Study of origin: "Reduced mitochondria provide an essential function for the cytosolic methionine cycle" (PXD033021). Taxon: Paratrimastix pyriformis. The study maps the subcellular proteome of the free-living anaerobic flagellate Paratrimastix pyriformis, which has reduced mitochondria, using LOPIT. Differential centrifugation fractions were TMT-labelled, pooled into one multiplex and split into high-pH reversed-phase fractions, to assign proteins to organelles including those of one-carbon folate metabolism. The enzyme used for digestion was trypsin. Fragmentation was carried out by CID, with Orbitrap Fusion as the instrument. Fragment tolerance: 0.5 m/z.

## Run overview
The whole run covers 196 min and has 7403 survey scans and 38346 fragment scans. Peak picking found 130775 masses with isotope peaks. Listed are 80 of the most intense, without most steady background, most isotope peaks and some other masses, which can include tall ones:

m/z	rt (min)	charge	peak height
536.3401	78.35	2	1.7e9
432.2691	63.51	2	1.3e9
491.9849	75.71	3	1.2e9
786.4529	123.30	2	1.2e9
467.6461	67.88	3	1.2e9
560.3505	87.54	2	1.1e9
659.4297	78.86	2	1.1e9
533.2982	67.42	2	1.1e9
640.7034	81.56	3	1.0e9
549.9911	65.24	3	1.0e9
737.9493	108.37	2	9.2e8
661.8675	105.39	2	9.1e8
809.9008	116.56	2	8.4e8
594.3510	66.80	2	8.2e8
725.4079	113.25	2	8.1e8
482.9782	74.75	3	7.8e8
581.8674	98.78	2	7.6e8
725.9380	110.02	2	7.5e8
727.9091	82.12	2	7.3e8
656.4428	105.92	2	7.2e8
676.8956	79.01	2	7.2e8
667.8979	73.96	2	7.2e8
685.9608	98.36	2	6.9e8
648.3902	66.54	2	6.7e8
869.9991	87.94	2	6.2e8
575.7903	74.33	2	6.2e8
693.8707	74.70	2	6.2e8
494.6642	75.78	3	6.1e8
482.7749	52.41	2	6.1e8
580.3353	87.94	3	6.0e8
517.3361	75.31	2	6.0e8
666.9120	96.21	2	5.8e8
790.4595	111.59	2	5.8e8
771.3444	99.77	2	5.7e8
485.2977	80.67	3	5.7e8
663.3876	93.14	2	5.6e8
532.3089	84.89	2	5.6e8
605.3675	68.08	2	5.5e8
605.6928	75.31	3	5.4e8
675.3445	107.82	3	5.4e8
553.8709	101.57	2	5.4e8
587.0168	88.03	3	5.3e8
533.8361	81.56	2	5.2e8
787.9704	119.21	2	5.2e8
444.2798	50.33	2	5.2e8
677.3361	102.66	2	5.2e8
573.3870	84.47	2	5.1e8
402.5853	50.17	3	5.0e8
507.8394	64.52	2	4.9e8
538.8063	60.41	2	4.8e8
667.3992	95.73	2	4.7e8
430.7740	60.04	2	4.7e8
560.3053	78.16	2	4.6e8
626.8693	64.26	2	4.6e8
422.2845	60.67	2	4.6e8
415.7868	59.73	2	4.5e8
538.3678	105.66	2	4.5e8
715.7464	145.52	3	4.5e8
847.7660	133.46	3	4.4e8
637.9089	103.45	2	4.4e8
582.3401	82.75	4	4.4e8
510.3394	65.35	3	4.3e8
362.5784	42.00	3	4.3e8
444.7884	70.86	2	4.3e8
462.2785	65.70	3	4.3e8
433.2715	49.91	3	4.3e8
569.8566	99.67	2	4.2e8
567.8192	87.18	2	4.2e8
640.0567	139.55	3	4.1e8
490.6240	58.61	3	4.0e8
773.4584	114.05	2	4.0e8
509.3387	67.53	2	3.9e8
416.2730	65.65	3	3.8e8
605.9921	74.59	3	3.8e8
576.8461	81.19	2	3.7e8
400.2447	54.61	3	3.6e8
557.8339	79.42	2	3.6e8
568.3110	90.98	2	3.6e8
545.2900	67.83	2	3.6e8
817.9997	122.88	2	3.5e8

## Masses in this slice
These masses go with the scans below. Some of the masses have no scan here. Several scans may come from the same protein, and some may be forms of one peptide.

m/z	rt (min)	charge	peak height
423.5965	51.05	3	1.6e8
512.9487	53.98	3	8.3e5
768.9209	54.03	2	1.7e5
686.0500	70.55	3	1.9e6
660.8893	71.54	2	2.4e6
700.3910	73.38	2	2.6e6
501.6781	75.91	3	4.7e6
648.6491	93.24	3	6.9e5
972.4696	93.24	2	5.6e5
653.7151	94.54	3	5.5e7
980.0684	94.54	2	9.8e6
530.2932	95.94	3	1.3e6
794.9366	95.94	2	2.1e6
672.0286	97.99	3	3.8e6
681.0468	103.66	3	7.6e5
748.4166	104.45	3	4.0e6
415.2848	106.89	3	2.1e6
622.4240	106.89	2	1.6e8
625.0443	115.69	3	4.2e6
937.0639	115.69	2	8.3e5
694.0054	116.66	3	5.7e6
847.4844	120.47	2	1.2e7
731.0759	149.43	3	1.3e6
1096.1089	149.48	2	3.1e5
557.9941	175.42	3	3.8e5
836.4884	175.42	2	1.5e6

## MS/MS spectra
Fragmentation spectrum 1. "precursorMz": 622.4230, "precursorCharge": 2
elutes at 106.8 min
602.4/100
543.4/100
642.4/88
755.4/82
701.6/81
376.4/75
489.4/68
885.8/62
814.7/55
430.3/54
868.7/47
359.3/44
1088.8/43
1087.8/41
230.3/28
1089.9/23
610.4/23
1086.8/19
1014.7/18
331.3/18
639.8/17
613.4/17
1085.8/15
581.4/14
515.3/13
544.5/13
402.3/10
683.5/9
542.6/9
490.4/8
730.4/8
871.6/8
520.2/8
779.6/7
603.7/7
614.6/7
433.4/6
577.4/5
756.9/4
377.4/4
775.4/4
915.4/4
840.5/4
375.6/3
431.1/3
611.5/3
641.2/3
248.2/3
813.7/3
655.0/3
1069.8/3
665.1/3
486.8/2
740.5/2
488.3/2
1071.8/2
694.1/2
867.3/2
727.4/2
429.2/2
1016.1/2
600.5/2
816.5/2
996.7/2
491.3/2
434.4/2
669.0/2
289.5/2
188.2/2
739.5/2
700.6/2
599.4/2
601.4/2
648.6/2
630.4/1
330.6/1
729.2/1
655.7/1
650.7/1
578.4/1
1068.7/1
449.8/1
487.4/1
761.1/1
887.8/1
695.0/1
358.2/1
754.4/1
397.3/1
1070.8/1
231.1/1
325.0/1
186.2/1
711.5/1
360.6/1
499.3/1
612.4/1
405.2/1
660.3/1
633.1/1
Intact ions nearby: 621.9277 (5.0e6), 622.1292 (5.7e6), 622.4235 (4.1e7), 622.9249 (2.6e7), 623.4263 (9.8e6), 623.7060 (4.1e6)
Possible sequences:
- [+229.1629]-EALVLIK[+229.1629] (confidence 99%)
Peak identities: 331.3: a1, 359.3: b1, 376.4: y1, 377.4: y1 M+1, 402.3: a2, 430.3: b2, 431.1: b2 M+1, 489.4: y2, 490.4: y2 M+1, 515.3: a3, 543.4: b3, 544.5: b3 M+1, 602.4: y3, 613.4: p-18(2+), 642.4: b4, 701.6: y4, 755.4: b5, 814.7: y5, 840.5: a6, 868.7: b6, 885.8: y6

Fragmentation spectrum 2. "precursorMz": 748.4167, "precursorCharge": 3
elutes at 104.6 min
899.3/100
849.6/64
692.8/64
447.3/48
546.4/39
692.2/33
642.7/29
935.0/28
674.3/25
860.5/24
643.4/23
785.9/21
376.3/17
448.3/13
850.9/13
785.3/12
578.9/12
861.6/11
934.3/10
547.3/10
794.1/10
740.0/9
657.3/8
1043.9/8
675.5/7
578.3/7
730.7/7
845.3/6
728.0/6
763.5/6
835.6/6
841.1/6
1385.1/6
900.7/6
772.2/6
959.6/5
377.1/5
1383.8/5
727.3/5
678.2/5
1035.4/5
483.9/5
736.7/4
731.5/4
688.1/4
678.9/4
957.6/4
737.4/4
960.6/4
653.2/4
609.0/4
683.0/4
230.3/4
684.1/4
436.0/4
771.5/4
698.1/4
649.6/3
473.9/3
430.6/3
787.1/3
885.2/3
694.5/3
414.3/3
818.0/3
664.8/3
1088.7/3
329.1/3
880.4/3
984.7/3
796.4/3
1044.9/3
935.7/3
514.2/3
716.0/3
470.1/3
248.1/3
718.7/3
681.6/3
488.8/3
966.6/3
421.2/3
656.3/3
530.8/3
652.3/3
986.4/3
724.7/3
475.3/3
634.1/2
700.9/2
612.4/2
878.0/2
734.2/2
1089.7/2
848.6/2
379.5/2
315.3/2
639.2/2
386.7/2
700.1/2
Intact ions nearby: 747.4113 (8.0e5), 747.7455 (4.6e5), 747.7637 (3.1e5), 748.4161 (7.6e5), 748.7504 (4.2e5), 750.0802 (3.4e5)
Possible sequences:
- [+229.1629]-NHLTGQFQEVWQVAK[+229.1629] (confidence 99%)
Peak identities: 376.3: y1, 377.1: y1 M+1, 447.3: y2, 448.3: y2 M+1, 546.4: y3, 547.3: y3 M+1, 578.3: b8(2+), 609.0: y8(2+), 642.7: b9(2+), 674.3: y4, 675.5: y4 M+1, 692.8: b10(2+), 785.3: b11(2+), 849.6: b12(2+), 860.5: y5, 861.6: y5 M+1, 880.4: b6, 899.3: b13(2+), 934.3: b14(2+), 959.6: y6, 960.6: y6 M+1, 1088.7: y7, 1089.7: y7 M+1, 1383.8: b10

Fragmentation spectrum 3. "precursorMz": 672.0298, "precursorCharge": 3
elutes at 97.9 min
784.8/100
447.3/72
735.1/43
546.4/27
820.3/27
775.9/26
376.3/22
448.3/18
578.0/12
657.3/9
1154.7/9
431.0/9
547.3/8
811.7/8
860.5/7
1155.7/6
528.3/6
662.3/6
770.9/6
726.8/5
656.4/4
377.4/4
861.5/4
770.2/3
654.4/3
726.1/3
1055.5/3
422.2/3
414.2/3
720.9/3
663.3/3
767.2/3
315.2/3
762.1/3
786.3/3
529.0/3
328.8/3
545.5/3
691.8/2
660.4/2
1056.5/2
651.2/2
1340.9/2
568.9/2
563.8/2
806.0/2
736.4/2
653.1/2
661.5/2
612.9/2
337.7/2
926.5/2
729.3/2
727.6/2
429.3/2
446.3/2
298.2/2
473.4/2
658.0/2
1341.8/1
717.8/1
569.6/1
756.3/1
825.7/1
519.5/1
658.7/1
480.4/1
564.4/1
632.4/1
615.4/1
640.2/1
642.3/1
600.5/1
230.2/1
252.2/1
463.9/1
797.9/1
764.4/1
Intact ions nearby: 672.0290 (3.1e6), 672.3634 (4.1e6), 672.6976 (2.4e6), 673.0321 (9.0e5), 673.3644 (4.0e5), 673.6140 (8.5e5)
Compared with scan 2, the neutral mass is about 229.16 Da lighter. Recurring here: that scan's y1, y2, y3 and y5. Moved by the same mass, divided by the ion's charge: that scan's b6 to 651.2, b9(2+) to 528.3, b10 to 1154.7, b10(2+) to 578.0, b12(2+) to 735.1.
Possible sequences:
- NHLTGQFQEVWQVAK[+229.1629] (confidence 99%)
Peak identities: 376.3: y1, 377.4: y1 M+1, 431.0: y5(2+), 447.3: y2, 448.3: y2 M+1, 528.3: b9(2+), 546.4: y3, 547.3: y3 M+1, 578.0: b10(2+), 651.2: b6, 656.4: y4-18, 657.3: y4-17, 735.1: b12(2+), 784.8: b13(2+), 820.3: b14(2+), 860.5: y5, 861.5: y5 M+1, 1055.5: b9, 1056.5: b9 M+1, 1154.7: b10, 1155.7: b10 M+1

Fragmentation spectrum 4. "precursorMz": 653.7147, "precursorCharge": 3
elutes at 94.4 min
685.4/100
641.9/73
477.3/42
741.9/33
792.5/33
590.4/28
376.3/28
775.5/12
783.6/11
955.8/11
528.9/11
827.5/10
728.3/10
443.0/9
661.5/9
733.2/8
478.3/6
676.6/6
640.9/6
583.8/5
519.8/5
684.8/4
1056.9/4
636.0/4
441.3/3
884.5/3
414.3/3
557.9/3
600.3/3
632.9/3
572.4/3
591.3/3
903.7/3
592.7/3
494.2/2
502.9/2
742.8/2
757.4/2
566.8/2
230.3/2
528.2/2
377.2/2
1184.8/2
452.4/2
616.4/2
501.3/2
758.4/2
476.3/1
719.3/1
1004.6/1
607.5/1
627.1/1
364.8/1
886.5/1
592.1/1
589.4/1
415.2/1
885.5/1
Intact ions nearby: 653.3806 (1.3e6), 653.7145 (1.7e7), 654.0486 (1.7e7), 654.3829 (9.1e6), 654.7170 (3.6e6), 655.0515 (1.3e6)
Possible sequences:
- [+229.1629]-GVDVQVGATQNALTK[+229.1629] (confidence 99%)
Peak identities: 376.3: y1, 377.2: y1 M+1, 414.3: b6(2+), 443.0: b7(2+), 477.3: y2, 519.8: b9-18(2+), 528.9: b9(2+), 557.9: y9-18(2+), 583.8: b10-18(2+), 590.4: y3, 591.3: y3 M+1, 592.7: b10(2+), 600.3: b4, 640.9: b11-18(2+), 661.5: y4, 676.6: b12-18(2+), 685.4: b12(2+), 728.3: b5, 733.2: b13-18(2+), 741.9: b13(2+), 775.5: y5, 783.6: b14-18(2+), 792.5: b14(2+), 827.5: b6, 884.5: b7, 885.5: b7 M+1, 903.7: y6, 955.8: b8, 1004.6: y7

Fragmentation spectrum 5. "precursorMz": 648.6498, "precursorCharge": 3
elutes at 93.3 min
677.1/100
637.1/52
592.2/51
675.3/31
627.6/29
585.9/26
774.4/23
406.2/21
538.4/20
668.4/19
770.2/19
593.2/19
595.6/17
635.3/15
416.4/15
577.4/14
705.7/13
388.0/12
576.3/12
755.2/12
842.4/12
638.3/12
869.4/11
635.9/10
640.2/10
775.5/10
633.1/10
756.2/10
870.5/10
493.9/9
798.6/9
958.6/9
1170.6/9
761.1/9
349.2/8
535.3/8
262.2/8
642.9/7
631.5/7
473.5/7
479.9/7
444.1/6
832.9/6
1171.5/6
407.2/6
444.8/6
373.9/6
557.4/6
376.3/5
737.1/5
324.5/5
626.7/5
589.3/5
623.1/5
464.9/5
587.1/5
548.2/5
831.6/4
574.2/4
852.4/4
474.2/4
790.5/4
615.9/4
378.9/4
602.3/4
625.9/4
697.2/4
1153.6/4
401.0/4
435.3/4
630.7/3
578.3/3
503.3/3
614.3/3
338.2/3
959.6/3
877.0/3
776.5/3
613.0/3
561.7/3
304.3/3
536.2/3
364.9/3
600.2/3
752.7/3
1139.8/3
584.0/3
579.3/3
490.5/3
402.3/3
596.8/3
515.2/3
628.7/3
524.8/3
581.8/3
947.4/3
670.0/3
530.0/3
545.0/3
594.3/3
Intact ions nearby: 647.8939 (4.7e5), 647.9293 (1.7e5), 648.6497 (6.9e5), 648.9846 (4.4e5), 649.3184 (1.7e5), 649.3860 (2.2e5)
Possible sequences:
- [+229.1629]-GW[+3.9949]VVVGDENYGEGSSR (confidence 85%)
Peak identities: 262.2: y2, 349.2: y3, 406.2: y4, 407.2: y4 M+1, 416.4: b6(2+), 435.3: y8(2+), 535.3: y5, 536.2: y5 M+1, 538.4: b8(2+), 576.3: b3, 585.9: y11(2+), 592.2: y6, 593.2: y6 M+1, 595.6: b9(2+), 635.3: y12(2+), 675.3: b4, 677.1: b10(2+), 705.7: b11(2+), 755.2: y7, 770.2: b12(2+), 774.4: b5, 775.5: b5 M+1, 798.6: b13(2+), 869.4: y8

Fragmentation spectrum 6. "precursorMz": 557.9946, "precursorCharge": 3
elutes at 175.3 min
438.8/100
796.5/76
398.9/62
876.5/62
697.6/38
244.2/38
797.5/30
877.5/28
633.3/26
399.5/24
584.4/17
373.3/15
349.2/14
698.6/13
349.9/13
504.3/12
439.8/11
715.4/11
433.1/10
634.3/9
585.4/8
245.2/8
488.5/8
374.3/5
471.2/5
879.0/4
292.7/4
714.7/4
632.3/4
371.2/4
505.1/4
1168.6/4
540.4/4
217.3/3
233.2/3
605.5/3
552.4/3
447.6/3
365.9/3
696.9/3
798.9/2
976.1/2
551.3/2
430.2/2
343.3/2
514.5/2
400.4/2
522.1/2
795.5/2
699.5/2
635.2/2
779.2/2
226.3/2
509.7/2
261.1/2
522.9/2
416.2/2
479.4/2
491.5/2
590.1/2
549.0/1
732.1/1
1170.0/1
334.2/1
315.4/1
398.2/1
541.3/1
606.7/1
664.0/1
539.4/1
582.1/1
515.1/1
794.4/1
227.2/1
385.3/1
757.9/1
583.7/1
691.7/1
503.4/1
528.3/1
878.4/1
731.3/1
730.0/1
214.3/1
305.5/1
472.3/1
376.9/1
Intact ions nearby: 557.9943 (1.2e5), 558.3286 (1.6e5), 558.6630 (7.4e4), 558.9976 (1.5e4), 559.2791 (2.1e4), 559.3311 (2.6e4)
Possible sequences:
- [+229.1629]-LQLLVPFQPYPQ (confidence 99%)
Peak identities: 244.2: y2, 343.3: b1, 349.2: b4(2+), 398.9: b5(2+), 471.2: b2, 472.3: b2 M+1, 504.3: y4, 505.1: y4 M+1, 584.4: b3, 585.4: b3 M+1, 632.3: y5, 633.3: b9(2+), 697.6: b4, 698.6: b4 M+1, 715.4: b10(2+), 796.5: b5, 797.5: b5 M+1, 876.5: y7, 877.5: y7 M+1, 1168.6: b8

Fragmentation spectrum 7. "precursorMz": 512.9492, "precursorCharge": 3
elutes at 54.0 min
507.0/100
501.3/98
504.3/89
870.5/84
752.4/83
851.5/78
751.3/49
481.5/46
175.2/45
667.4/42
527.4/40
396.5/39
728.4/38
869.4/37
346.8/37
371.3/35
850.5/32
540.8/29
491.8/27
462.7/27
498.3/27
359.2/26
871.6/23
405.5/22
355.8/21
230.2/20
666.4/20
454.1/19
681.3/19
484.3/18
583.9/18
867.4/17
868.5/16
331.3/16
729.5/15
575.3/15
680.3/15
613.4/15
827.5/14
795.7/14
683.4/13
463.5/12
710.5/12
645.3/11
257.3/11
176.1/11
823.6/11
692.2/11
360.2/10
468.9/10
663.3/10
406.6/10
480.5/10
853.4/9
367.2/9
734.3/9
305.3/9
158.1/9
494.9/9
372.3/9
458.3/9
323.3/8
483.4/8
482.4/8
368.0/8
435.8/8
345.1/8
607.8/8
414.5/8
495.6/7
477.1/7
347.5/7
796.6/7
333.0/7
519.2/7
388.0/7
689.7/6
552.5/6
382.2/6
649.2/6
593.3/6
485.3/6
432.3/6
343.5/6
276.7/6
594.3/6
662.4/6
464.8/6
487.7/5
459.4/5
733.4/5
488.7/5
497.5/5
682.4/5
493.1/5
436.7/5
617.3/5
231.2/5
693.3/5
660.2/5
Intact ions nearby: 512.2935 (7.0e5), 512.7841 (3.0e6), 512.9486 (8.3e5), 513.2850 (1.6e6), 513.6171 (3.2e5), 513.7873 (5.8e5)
Possible sequences:
- [+229.1629]-HANGTVDEIPVR (confidence 99%)
Peak identities: 175.2: y1, 305.3: b4(2+), 355.8: b5(2+) or y6-18(2+), 367.2: b1, 371.3: y3, 372.3: y3 M+1, 396.5: b6-18(2+), 405.5: b6(2+) or y7-18(2+), 414.5: y7(2+), 462.7: b7(2+), 464.8: y8(2+), 484.3: y4, 485.3: y4 M+1, 507.0: p-18(3+), 527.4: b8(2+), 552.5: b3, 583.9: b9(2+), 613.4: y5, 710.5: b5, 728.4: y6, 729.5: y6 M+1, 827.5: y7

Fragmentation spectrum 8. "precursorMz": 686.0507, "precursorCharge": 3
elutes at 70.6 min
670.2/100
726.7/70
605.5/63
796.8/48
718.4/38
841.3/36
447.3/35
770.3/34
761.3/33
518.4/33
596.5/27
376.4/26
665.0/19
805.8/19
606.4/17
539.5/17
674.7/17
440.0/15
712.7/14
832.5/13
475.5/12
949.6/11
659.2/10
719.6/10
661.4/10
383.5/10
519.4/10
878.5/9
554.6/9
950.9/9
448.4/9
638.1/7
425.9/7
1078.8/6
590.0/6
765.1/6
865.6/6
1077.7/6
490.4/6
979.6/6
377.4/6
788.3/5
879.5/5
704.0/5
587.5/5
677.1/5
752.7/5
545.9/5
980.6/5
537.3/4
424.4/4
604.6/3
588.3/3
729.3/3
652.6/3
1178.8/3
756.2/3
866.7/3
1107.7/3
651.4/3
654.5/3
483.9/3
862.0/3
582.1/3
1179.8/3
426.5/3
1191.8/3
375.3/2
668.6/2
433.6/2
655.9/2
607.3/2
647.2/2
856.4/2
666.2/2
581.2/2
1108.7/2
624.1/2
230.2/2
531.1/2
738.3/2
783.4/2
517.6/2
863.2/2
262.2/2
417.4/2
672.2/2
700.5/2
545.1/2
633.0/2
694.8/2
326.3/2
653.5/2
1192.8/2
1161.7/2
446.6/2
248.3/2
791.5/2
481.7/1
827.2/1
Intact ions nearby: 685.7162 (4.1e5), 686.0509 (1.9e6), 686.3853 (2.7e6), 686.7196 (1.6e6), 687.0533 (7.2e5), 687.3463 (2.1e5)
Possible sequences:
- [+229.1629]-GHLNNIAQNM[+15.9949]LSAAK[+229.1629] (confidence 99%)
Peak identities: 376.4: y1, 377.4: y1 M+1, 383.5: b5(2+), 424.4: b2, 440.0: b6(2+), 447.3: y2, 448.4: y2 M+1, 475.5: b7(2+), 490.4: y7(2+), 518.4: y3, 537.3: b3, 539.5: b8(2+), 554.6: y8(2+), 590.0: y9(2+), 596.5: b9(2+), 605.5: y4, 606.4: y4 M+1, 651.4: b4, 670.2: b10(2+), 718.4: y5, 719.6: y5 M+1, 726.7: b11(2+), 770.3: b12(2+), 805.8: b13(2+), 841.3: b14(2+), 865.6: y6, 866.7: y6 M+1, 878.5: b6, 879.5: b6 M+1, 949.6: b7, 979.6: y7, 1077.7: b8, 1107.7: y8, 1108.7: y8 M+1, 1178.8: y9, 1179.8: y9 M+1, 1191.8: b9, 1192.8: b9 M+1

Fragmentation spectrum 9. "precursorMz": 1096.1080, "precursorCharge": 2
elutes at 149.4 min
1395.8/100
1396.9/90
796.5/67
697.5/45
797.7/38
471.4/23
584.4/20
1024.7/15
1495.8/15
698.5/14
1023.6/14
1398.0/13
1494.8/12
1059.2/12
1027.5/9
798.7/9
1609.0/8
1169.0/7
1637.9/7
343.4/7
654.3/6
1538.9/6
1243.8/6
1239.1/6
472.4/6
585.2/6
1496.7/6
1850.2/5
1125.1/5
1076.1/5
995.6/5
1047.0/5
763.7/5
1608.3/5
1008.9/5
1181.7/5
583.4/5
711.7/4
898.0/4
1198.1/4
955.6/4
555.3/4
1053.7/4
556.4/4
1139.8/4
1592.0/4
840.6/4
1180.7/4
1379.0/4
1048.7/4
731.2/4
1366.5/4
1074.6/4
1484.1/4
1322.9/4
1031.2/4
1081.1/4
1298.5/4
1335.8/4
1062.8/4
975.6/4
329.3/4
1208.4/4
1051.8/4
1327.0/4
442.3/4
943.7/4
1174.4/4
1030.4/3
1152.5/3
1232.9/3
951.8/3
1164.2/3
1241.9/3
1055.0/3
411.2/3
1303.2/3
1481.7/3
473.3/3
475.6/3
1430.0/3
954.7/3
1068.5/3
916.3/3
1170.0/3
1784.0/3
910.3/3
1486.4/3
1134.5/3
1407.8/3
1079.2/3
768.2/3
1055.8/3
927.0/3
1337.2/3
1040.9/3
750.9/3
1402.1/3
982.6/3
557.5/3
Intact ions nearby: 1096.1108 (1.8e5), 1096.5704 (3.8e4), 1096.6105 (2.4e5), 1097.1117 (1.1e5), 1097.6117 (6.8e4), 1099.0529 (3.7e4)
Compared with scan 6, this peptide measures about 519.24 Da heavier. The peaks in common include that scan's b1, b2, b3, b4, b5 and b8. Shifted by that mass: that scan's y4 to 1023.6 (y8 here), y7 to 1395.8 (y11 here).
Possible sequences:
- [+229.1629]-LQLLVPFQPYPQEAYR (confidence 99%)
Peak identities: 343.4: b1, 471.4: b2, 472.4: b2 M+1, 584.4: b3, 697.5: b4, 698.5: b4 M+1, 796.5: b5, 797.7: b5 M+1, 1023.6: y8, 1040.9: b7, 1169.0: b8, 1170.0: b8 M+1, 1395.8: y11, 1396.9: y11 M+1, 1494.8: y12

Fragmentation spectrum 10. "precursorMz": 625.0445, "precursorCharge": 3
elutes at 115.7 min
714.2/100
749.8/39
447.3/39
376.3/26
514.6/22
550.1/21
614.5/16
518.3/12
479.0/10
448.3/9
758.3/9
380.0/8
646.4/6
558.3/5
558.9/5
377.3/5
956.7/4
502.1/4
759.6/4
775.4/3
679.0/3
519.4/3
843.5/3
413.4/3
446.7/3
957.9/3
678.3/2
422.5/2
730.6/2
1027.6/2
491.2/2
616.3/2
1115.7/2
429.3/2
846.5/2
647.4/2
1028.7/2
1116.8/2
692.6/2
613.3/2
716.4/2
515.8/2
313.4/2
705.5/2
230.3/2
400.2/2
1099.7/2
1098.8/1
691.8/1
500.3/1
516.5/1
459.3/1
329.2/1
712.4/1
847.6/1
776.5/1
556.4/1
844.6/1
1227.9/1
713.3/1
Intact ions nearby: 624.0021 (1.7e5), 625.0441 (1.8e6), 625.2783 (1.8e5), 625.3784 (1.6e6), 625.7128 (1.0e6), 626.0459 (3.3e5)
Possible sequences:
- [+229.1629]-AGSALTLIAAEQAAK[+229.1629] (confidence 99%)
Peak identities: 376.3: y1, 377.3: y1 M+1, 413.4: b7-18(2+), 422.5: b7(2+), 429.3: y2-18, 447.3: y2, 448.3: y2 M+1, 479.0: b8(2+), 514.6: b9(2+), 518.3: y3, 519.4: y3 M+1, 550.1: b10(2+), 614.5: b11(2+), 646.4: y4, 647.4: y4 M+1, 714.2: b13(2+), 730.6: b6, 749.8: b14(2+), 758.3: y13(2+) or y5-17, 775.4: y5, 776.5: y5 M+1, 843.5: b7, 844.6: b7 M+1, 956.7: b8, 1027.6: b9

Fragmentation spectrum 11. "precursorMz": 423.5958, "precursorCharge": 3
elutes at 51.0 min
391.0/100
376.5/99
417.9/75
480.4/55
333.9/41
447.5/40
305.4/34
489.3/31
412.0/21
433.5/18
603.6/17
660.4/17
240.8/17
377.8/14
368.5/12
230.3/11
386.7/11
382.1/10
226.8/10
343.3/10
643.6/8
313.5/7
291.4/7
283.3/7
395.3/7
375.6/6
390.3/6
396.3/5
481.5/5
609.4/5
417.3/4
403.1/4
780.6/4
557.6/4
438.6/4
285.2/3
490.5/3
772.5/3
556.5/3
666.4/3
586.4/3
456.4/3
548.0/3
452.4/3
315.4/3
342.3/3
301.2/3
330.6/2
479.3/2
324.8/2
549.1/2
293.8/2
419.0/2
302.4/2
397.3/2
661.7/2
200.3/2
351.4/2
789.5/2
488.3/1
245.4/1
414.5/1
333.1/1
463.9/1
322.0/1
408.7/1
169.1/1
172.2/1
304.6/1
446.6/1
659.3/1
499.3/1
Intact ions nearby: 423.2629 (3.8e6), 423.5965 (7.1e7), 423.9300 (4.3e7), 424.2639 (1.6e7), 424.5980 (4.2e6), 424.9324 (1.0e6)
Possible sequences:
- [+229.1629]-IHEGNLK[+229.1629] (confidence 99%)
Peak identities: 240.8: b2(2+), 305.4: b3(2+), 333.9: b4(2+), 343.3: b1, 376.5: y1, 382.1: b5-18(2+) or b5-17(2+), 391.0: b5(2+), 395.3: y5(2+), 417.9: p-18(3+), 447.5: b6(2+), 452.4: a2, 480.4: b2, 481.5: b2 M+1, 489.3: y2, 490.5: y2 M+1, 603.6: y3, 609.4: b3, 660.4: y4, 666.4: b4, 780.6: b5

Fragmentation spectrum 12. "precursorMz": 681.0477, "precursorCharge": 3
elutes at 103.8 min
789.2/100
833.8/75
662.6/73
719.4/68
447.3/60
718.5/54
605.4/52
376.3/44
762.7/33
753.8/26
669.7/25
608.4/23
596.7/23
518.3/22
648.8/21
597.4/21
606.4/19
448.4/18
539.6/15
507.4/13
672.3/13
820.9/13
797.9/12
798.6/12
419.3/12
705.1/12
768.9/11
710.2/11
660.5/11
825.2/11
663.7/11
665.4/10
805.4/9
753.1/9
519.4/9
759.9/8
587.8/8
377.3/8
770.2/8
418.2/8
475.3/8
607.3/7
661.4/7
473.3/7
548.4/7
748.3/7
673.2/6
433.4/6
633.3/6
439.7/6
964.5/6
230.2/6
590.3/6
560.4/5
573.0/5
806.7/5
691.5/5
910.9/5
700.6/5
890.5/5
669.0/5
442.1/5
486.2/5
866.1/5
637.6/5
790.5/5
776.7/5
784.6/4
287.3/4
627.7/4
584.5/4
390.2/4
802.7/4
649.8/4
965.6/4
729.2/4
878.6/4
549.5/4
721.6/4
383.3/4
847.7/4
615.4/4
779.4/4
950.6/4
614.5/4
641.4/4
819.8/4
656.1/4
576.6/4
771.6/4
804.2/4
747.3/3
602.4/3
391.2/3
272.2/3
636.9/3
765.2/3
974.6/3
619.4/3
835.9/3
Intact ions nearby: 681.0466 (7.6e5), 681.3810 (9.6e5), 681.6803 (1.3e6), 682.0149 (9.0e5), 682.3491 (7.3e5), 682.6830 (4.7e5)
Against scan 8, this peptide measures about 15.01 Da lighter. Recurring here: that scan's b7(2+), b8(2+), b9(2+), y1, y2, y3, y4 and y5. Moved by the same mass, divided by the ion's charge: scan 8's b10(2+) to 662.6, b11(2+) to 719.4, b12(2+) to 762.7, b13(2+) to 797.9, b14(2+) to 833.8.
Possible sequences:
- [+229.1629]-GHLNNIAQN[+0.9840]MLSAAK[+229.1629] (confidence 75%)
- [+229.1629]-GHLNNIAQ[+0.9840]NMLSAAK[+229.1629] (confidence 20%)
The site of the modification is ambiguous.
Peak identities under the best match: 287.3: b1, 376.3: y1, 377.3: y1 M+1, 447.3: y2, 448.4: y2 M+1, 475.3: b7(2+), 518.3: y3, 539.6: b8(2+), 587.8: b9-18(2+), 596.7: b9(2+), 605.4: y4, 606.4: y4 M+1, 662.6: b10(2+), 718.5: y5, 719.4: b11(2+), 753.1: y12(2+), 762.7: b12(2+), 797.9: b13(2+), 833.8: b14(2+), 878.6: b6, 964.5: y7, 965.6: y7 M+1

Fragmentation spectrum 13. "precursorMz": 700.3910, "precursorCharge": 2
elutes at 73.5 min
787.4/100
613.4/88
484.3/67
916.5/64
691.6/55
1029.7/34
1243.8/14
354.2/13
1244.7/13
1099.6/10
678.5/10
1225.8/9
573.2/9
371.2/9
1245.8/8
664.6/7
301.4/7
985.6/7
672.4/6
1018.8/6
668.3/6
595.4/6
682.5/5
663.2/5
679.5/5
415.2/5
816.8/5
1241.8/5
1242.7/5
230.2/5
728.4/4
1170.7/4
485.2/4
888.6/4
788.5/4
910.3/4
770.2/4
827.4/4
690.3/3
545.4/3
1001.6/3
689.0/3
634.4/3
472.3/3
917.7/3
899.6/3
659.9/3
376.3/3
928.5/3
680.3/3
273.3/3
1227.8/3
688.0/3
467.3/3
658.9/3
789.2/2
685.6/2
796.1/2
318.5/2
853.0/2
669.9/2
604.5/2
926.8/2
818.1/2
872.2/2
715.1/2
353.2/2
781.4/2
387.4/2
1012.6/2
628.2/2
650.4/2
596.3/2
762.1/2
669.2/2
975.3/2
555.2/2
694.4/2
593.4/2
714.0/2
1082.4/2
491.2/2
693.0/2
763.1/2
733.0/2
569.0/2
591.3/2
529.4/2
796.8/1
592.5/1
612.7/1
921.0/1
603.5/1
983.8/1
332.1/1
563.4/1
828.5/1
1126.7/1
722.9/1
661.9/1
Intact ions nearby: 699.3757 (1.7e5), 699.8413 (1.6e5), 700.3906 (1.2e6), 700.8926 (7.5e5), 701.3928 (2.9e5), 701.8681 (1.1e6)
Relative to scan 7, the neutral mass is about 137.06 Da lighter. The peaks in common include that scan's y3, y4, y5, y6 and y7. Shifted by that mass: that scan's b3 to 415.2 (b2 here), b5 to 573.2 (b4 here).
Possible sequences:
- [+229.1629]-ANGTVDEIPVR (confidence 99%)
Peak identities: 273.3: a1, 301.4: b1, 353.2: y3-18, 354.2: y3-17, 371.2: y3, 387.4: a2, 415.2: b2, 467.3: y4-17, 472.3: b3, 484.3: y4, 485.2: y4 M+1, 545.4: a4, 573.2: b4, 595.4: y5-18, 613.4: y5, 672.4: b5, 691.6: p-18(2+), 728.4: y6, 787.4: b6, 788.5: b6 M+1, 827.4: y7, 828.5: y7 M+1, 899.6: b7-17, 916.5: b7, 928.5: y8, 985.6: y9, 1029.7: b8, 1099.6: y10, 1225.8: b10

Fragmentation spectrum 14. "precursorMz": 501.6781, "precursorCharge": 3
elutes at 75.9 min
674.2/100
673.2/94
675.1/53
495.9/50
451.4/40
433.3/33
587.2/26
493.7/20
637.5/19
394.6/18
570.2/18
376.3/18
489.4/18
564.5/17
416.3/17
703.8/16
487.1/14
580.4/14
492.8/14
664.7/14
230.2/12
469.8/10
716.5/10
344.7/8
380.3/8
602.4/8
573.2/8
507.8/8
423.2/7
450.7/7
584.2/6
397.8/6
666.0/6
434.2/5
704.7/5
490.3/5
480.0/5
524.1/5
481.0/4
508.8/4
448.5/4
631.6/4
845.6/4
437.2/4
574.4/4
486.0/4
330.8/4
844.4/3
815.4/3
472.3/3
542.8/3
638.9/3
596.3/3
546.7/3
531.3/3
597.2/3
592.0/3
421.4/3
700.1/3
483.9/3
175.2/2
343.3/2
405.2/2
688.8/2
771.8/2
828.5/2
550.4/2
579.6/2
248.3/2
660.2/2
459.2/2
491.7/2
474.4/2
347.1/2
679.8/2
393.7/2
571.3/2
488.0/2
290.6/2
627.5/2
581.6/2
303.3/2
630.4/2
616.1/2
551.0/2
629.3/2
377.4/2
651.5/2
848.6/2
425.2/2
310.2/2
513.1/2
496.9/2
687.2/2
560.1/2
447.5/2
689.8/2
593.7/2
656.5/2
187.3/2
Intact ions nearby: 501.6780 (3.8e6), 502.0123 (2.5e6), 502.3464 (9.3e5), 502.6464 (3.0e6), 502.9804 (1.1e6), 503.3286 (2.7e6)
Possible sequences:
- [+229.1629]-TK[+229.1629]VNLLK[+229.1629] (confidence 98%)
Peak identities: 344.7: b2(2+), 376.3: y1, 377.4: y1 M+1, 394.6: b3(2+), 451.4: b4(2+), 489.4: y2, 490.3: y2 M+1, 495.9: p-18(3+), 564.5: b6(2+), 587.2: y6(2+), 602.4: y3, 716.5: y4

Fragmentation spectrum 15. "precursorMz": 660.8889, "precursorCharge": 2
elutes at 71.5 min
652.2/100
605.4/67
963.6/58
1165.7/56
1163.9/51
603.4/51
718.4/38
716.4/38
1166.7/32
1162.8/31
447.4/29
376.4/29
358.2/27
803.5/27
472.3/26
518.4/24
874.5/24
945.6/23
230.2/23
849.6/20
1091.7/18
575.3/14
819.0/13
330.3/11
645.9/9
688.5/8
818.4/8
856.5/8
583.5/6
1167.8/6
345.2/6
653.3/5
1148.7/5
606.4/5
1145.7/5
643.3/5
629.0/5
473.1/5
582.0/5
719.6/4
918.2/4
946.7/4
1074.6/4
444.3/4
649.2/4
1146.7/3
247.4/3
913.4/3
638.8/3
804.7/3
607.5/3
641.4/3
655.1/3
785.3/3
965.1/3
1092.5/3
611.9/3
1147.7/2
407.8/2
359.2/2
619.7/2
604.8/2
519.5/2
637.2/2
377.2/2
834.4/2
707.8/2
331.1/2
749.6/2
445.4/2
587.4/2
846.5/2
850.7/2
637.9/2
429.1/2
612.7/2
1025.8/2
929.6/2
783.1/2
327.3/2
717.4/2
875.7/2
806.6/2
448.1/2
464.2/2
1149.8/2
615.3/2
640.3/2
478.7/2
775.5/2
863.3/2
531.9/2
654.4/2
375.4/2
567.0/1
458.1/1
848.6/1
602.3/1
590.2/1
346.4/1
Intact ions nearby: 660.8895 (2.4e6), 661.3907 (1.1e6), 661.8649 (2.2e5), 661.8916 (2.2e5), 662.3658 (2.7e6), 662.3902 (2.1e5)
Compared with scan 8, the neutral mass is about 735.37 Da lighter. The peaks in common include scan 8's y1, y2, y3, y4 and y5.
Possible sequences:
- [+229.1629]-QNMLSAAK[+229.1629] (confidence 99%)
Peak identities: 330.3: a1, 358.2: b1, 359.2: b1 M+1, 376.4: y1, 377.2: y1 M+1, 444.3: a2, 447.4: y2, 472.3: b2, 473.1: b2 M+1, 518.4: y3, 519.5: y3 M+1, 575.3: a3, 603.4: b3, 605.4: y4, 606.4: y4 M+1, 652.2: p-18(2+), 688.5: a4, 716.4: b4, 717.4: b4 M+1, 718.4: y5, 719.6: y5 M+1, 803.5: b5, 849.6: y6, 850.7: y6 M+1, 856.5: b6-18, 874.5: b6, 875.7: b6 M+1, 945.6: b7, 946.7: b7 M+1, 963.6: y7

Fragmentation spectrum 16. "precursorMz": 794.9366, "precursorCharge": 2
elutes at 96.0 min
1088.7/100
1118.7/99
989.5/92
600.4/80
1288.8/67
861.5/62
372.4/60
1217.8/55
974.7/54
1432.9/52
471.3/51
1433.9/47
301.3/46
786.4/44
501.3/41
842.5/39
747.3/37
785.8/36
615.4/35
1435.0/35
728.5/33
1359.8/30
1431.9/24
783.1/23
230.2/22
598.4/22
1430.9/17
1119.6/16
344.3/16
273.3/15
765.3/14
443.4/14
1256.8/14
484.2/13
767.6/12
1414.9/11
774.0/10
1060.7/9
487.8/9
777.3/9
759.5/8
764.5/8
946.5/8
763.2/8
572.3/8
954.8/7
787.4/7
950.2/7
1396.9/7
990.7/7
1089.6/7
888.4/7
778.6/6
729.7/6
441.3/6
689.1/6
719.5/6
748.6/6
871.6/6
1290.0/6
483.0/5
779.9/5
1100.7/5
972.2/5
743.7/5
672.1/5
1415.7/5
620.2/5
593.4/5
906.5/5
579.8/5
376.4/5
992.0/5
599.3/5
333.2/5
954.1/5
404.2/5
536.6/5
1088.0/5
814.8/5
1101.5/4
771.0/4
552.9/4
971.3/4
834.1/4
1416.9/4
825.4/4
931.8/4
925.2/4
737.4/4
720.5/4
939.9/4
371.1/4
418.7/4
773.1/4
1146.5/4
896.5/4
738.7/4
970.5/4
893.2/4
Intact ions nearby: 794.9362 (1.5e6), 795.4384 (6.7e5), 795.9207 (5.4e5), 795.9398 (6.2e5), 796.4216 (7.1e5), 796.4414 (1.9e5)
Possible sequences:
- [+229.1629]-AAVQ[+0.9840]FNINPASAR (confidence 99%)
Peak identities: 273.3: a1, 301.3: b1, 333.2: y3, 344.3: a2, 372.4: b2, 404.2: y4, 443.4: a3, 471.3: b3, 484.2: y5-17, 501.3: y5, 598.4: y6-17, 599.3: y6-17 M+1, 600.4: b4, 615.4: y6, 719.5: a5, 728.5: y7, 747.3: b5, 785.8: p-18(2+), 825.4: y8-17, 842.5: y8, 861.5: b6, 946.5: a7, 974.7: b7, 989.5: y9, 990.7: y9 M+1, 1060.7: a8, 1088.7: b8, 1089.6: b8 M+1, 1100.7: y10-18, 1118.7: y10, 1119.6: y10 M+1, 1217.8: y11, 1256.8: b10, 1288.8: y12, 1290.0: y12 M+1, 1396.9: b12-18, 1414.9: b12

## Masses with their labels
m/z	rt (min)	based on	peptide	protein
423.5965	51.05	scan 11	[+229.1629]-IHEGNLK[+229.1629]	Aconitate hydratase, mitochondrial (A0ABQ8UQ67)
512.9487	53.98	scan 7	[+229.1629]-HANGTVDEIPVR	Aconitate hydratase, mitochondrial (A0ABQ8UQ67)
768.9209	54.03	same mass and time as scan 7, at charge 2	[+229.1629]-HANGTVDEIPVR	Aconitate hydratase, mitochondrial (A0ABQ8UQ67)
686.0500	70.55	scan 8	[+229.1629]-GHLNNIAQNM[+15.9949]LSAAK[+229.1629]	Aconitate hydratase, mitochondrial (A0ABQ8UQ67)
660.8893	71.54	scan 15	[+229.1629]-QNMLSAAK[+229.1629]	Aconitate hydratase, mitochondrial (A0ABQ8UQ67)
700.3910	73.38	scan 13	[+229.1629]-ANGTVDEIPVR	Aconitate hydratase, mitochondrial (A0ABQ8UQ67)
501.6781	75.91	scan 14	[+229.1629]-TK[+229.1629]VNLLK[+229.1629]	Aconitate hydratase, mitochondrial (A0ABQ8UQ67)
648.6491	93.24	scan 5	[+229.1629]-GW[+3.9949]VVVGDENYGEGSSR	Aconitate hydratase, mitochondrial (A0ABQ8UQ67)
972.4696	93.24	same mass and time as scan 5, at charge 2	[+229.1629]-GW[+3.9949]VVVGDENYGEGSSR	Aconitate hydratase, mitochondrial (A0ABQ8UQ67)
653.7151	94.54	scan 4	[+229.1629]-GVDVQVGATQNALTK[+229.1629]	Aconitate hydratase, mitochondrial (A0ABQ8UQ67)
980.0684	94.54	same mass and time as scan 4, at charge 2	[+229.1629]-GVDVQVGATQNALTK[+229.1629]	Aconitate hydratase, mitochondrial (A0ABQ8UQ67)
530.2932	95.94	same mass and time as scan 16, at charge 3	[+229.1629]-AAVQ[+0.9840]FNINPASAR	Aconitate hydratase, mitochondrial (A0ABQ8UQ67)
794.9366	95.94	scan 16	[+229.1629]-AAVQ[+0.9840]FNINPASAR	Aconitate hydratase, mitochondrial (A0ABQ8UQ67)
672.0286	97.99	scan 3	NHLTGQFQEVWQVAK[+229.1629]	Aconitate hydratase, mitochondrial (A0ABQ8UQ67)
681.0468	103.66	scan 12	[+229.1629]-GHLNNIAQN[+0.9840]MLSAAK[+229.1629] (site uncertain)	Aconitate hydratase, mitochondrial (A0ABQ8UQ67)
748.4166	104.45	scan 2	[+229.1629]-NHLTGQFQEVWQVAK[+229.1629]	Aconitate hydratase, mitochondrial (A0ABQ8UQ67)
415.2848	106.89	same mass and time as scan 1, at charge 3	[+229.1629]-EALVLIK[+229.1629]	Aconitate hydratase, mitochondrial (A0ABQ8UQ67)
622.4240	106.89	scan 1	[+229.1629]-EALVLIK[+229.1629]	Aconitate hydratase, mitochondrial (A0ABQ8UQ67)
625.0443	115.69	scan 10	[+229.1629]-AGSALTLIAAEQAAK[+229.1629]	Aconitate hydratase, mitochondrial (A0ABQ8UQ67)
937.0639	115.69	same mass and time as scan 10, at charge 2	[+229.1629]-AGSALTLIAAEQAAK[+229.1629]	Aconitate hydratase, mitochondrial (A0ABQ8UQ67)
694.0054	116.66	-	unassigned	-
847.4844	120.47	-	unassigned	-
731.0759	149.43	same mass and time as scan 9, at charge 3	[+229.1629]-LQLLVPFQPYPQEAYR	Aconitate hydratase, mitochondrial (A0ABQ8UQ67)
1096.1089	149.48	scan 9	[+229.1629]-LQLLVPFQPYPQEAYR	Aconitate hydratase, mitochondrial (A0ABQ8UQ67)
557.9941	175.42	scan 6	[+229.1629]-LQLLVPFQPYPQ	Aconitate hydratase, mitochondrial (A0ABQ8UQ67)
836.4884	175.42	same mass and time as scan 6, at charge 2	[+229.1629]-LQLLVPFQPYPQ	Aconitate hydratase, mitochondrial (A0ABQ8UQ67)

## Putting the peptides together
- Scans 1, 2, 3, 4, 5, 6, 7, 8, 9, 10, 11, 12, 13, 14, 15 and 16: 14 peptides of Aconitate hydratase, mitochondrial (PAPYR_5378, A0ABQ8UQ67). These scans cover residues 536-571, 592-643, 651-666, 689-695, 739-750 and 763-777 of its 780 residues.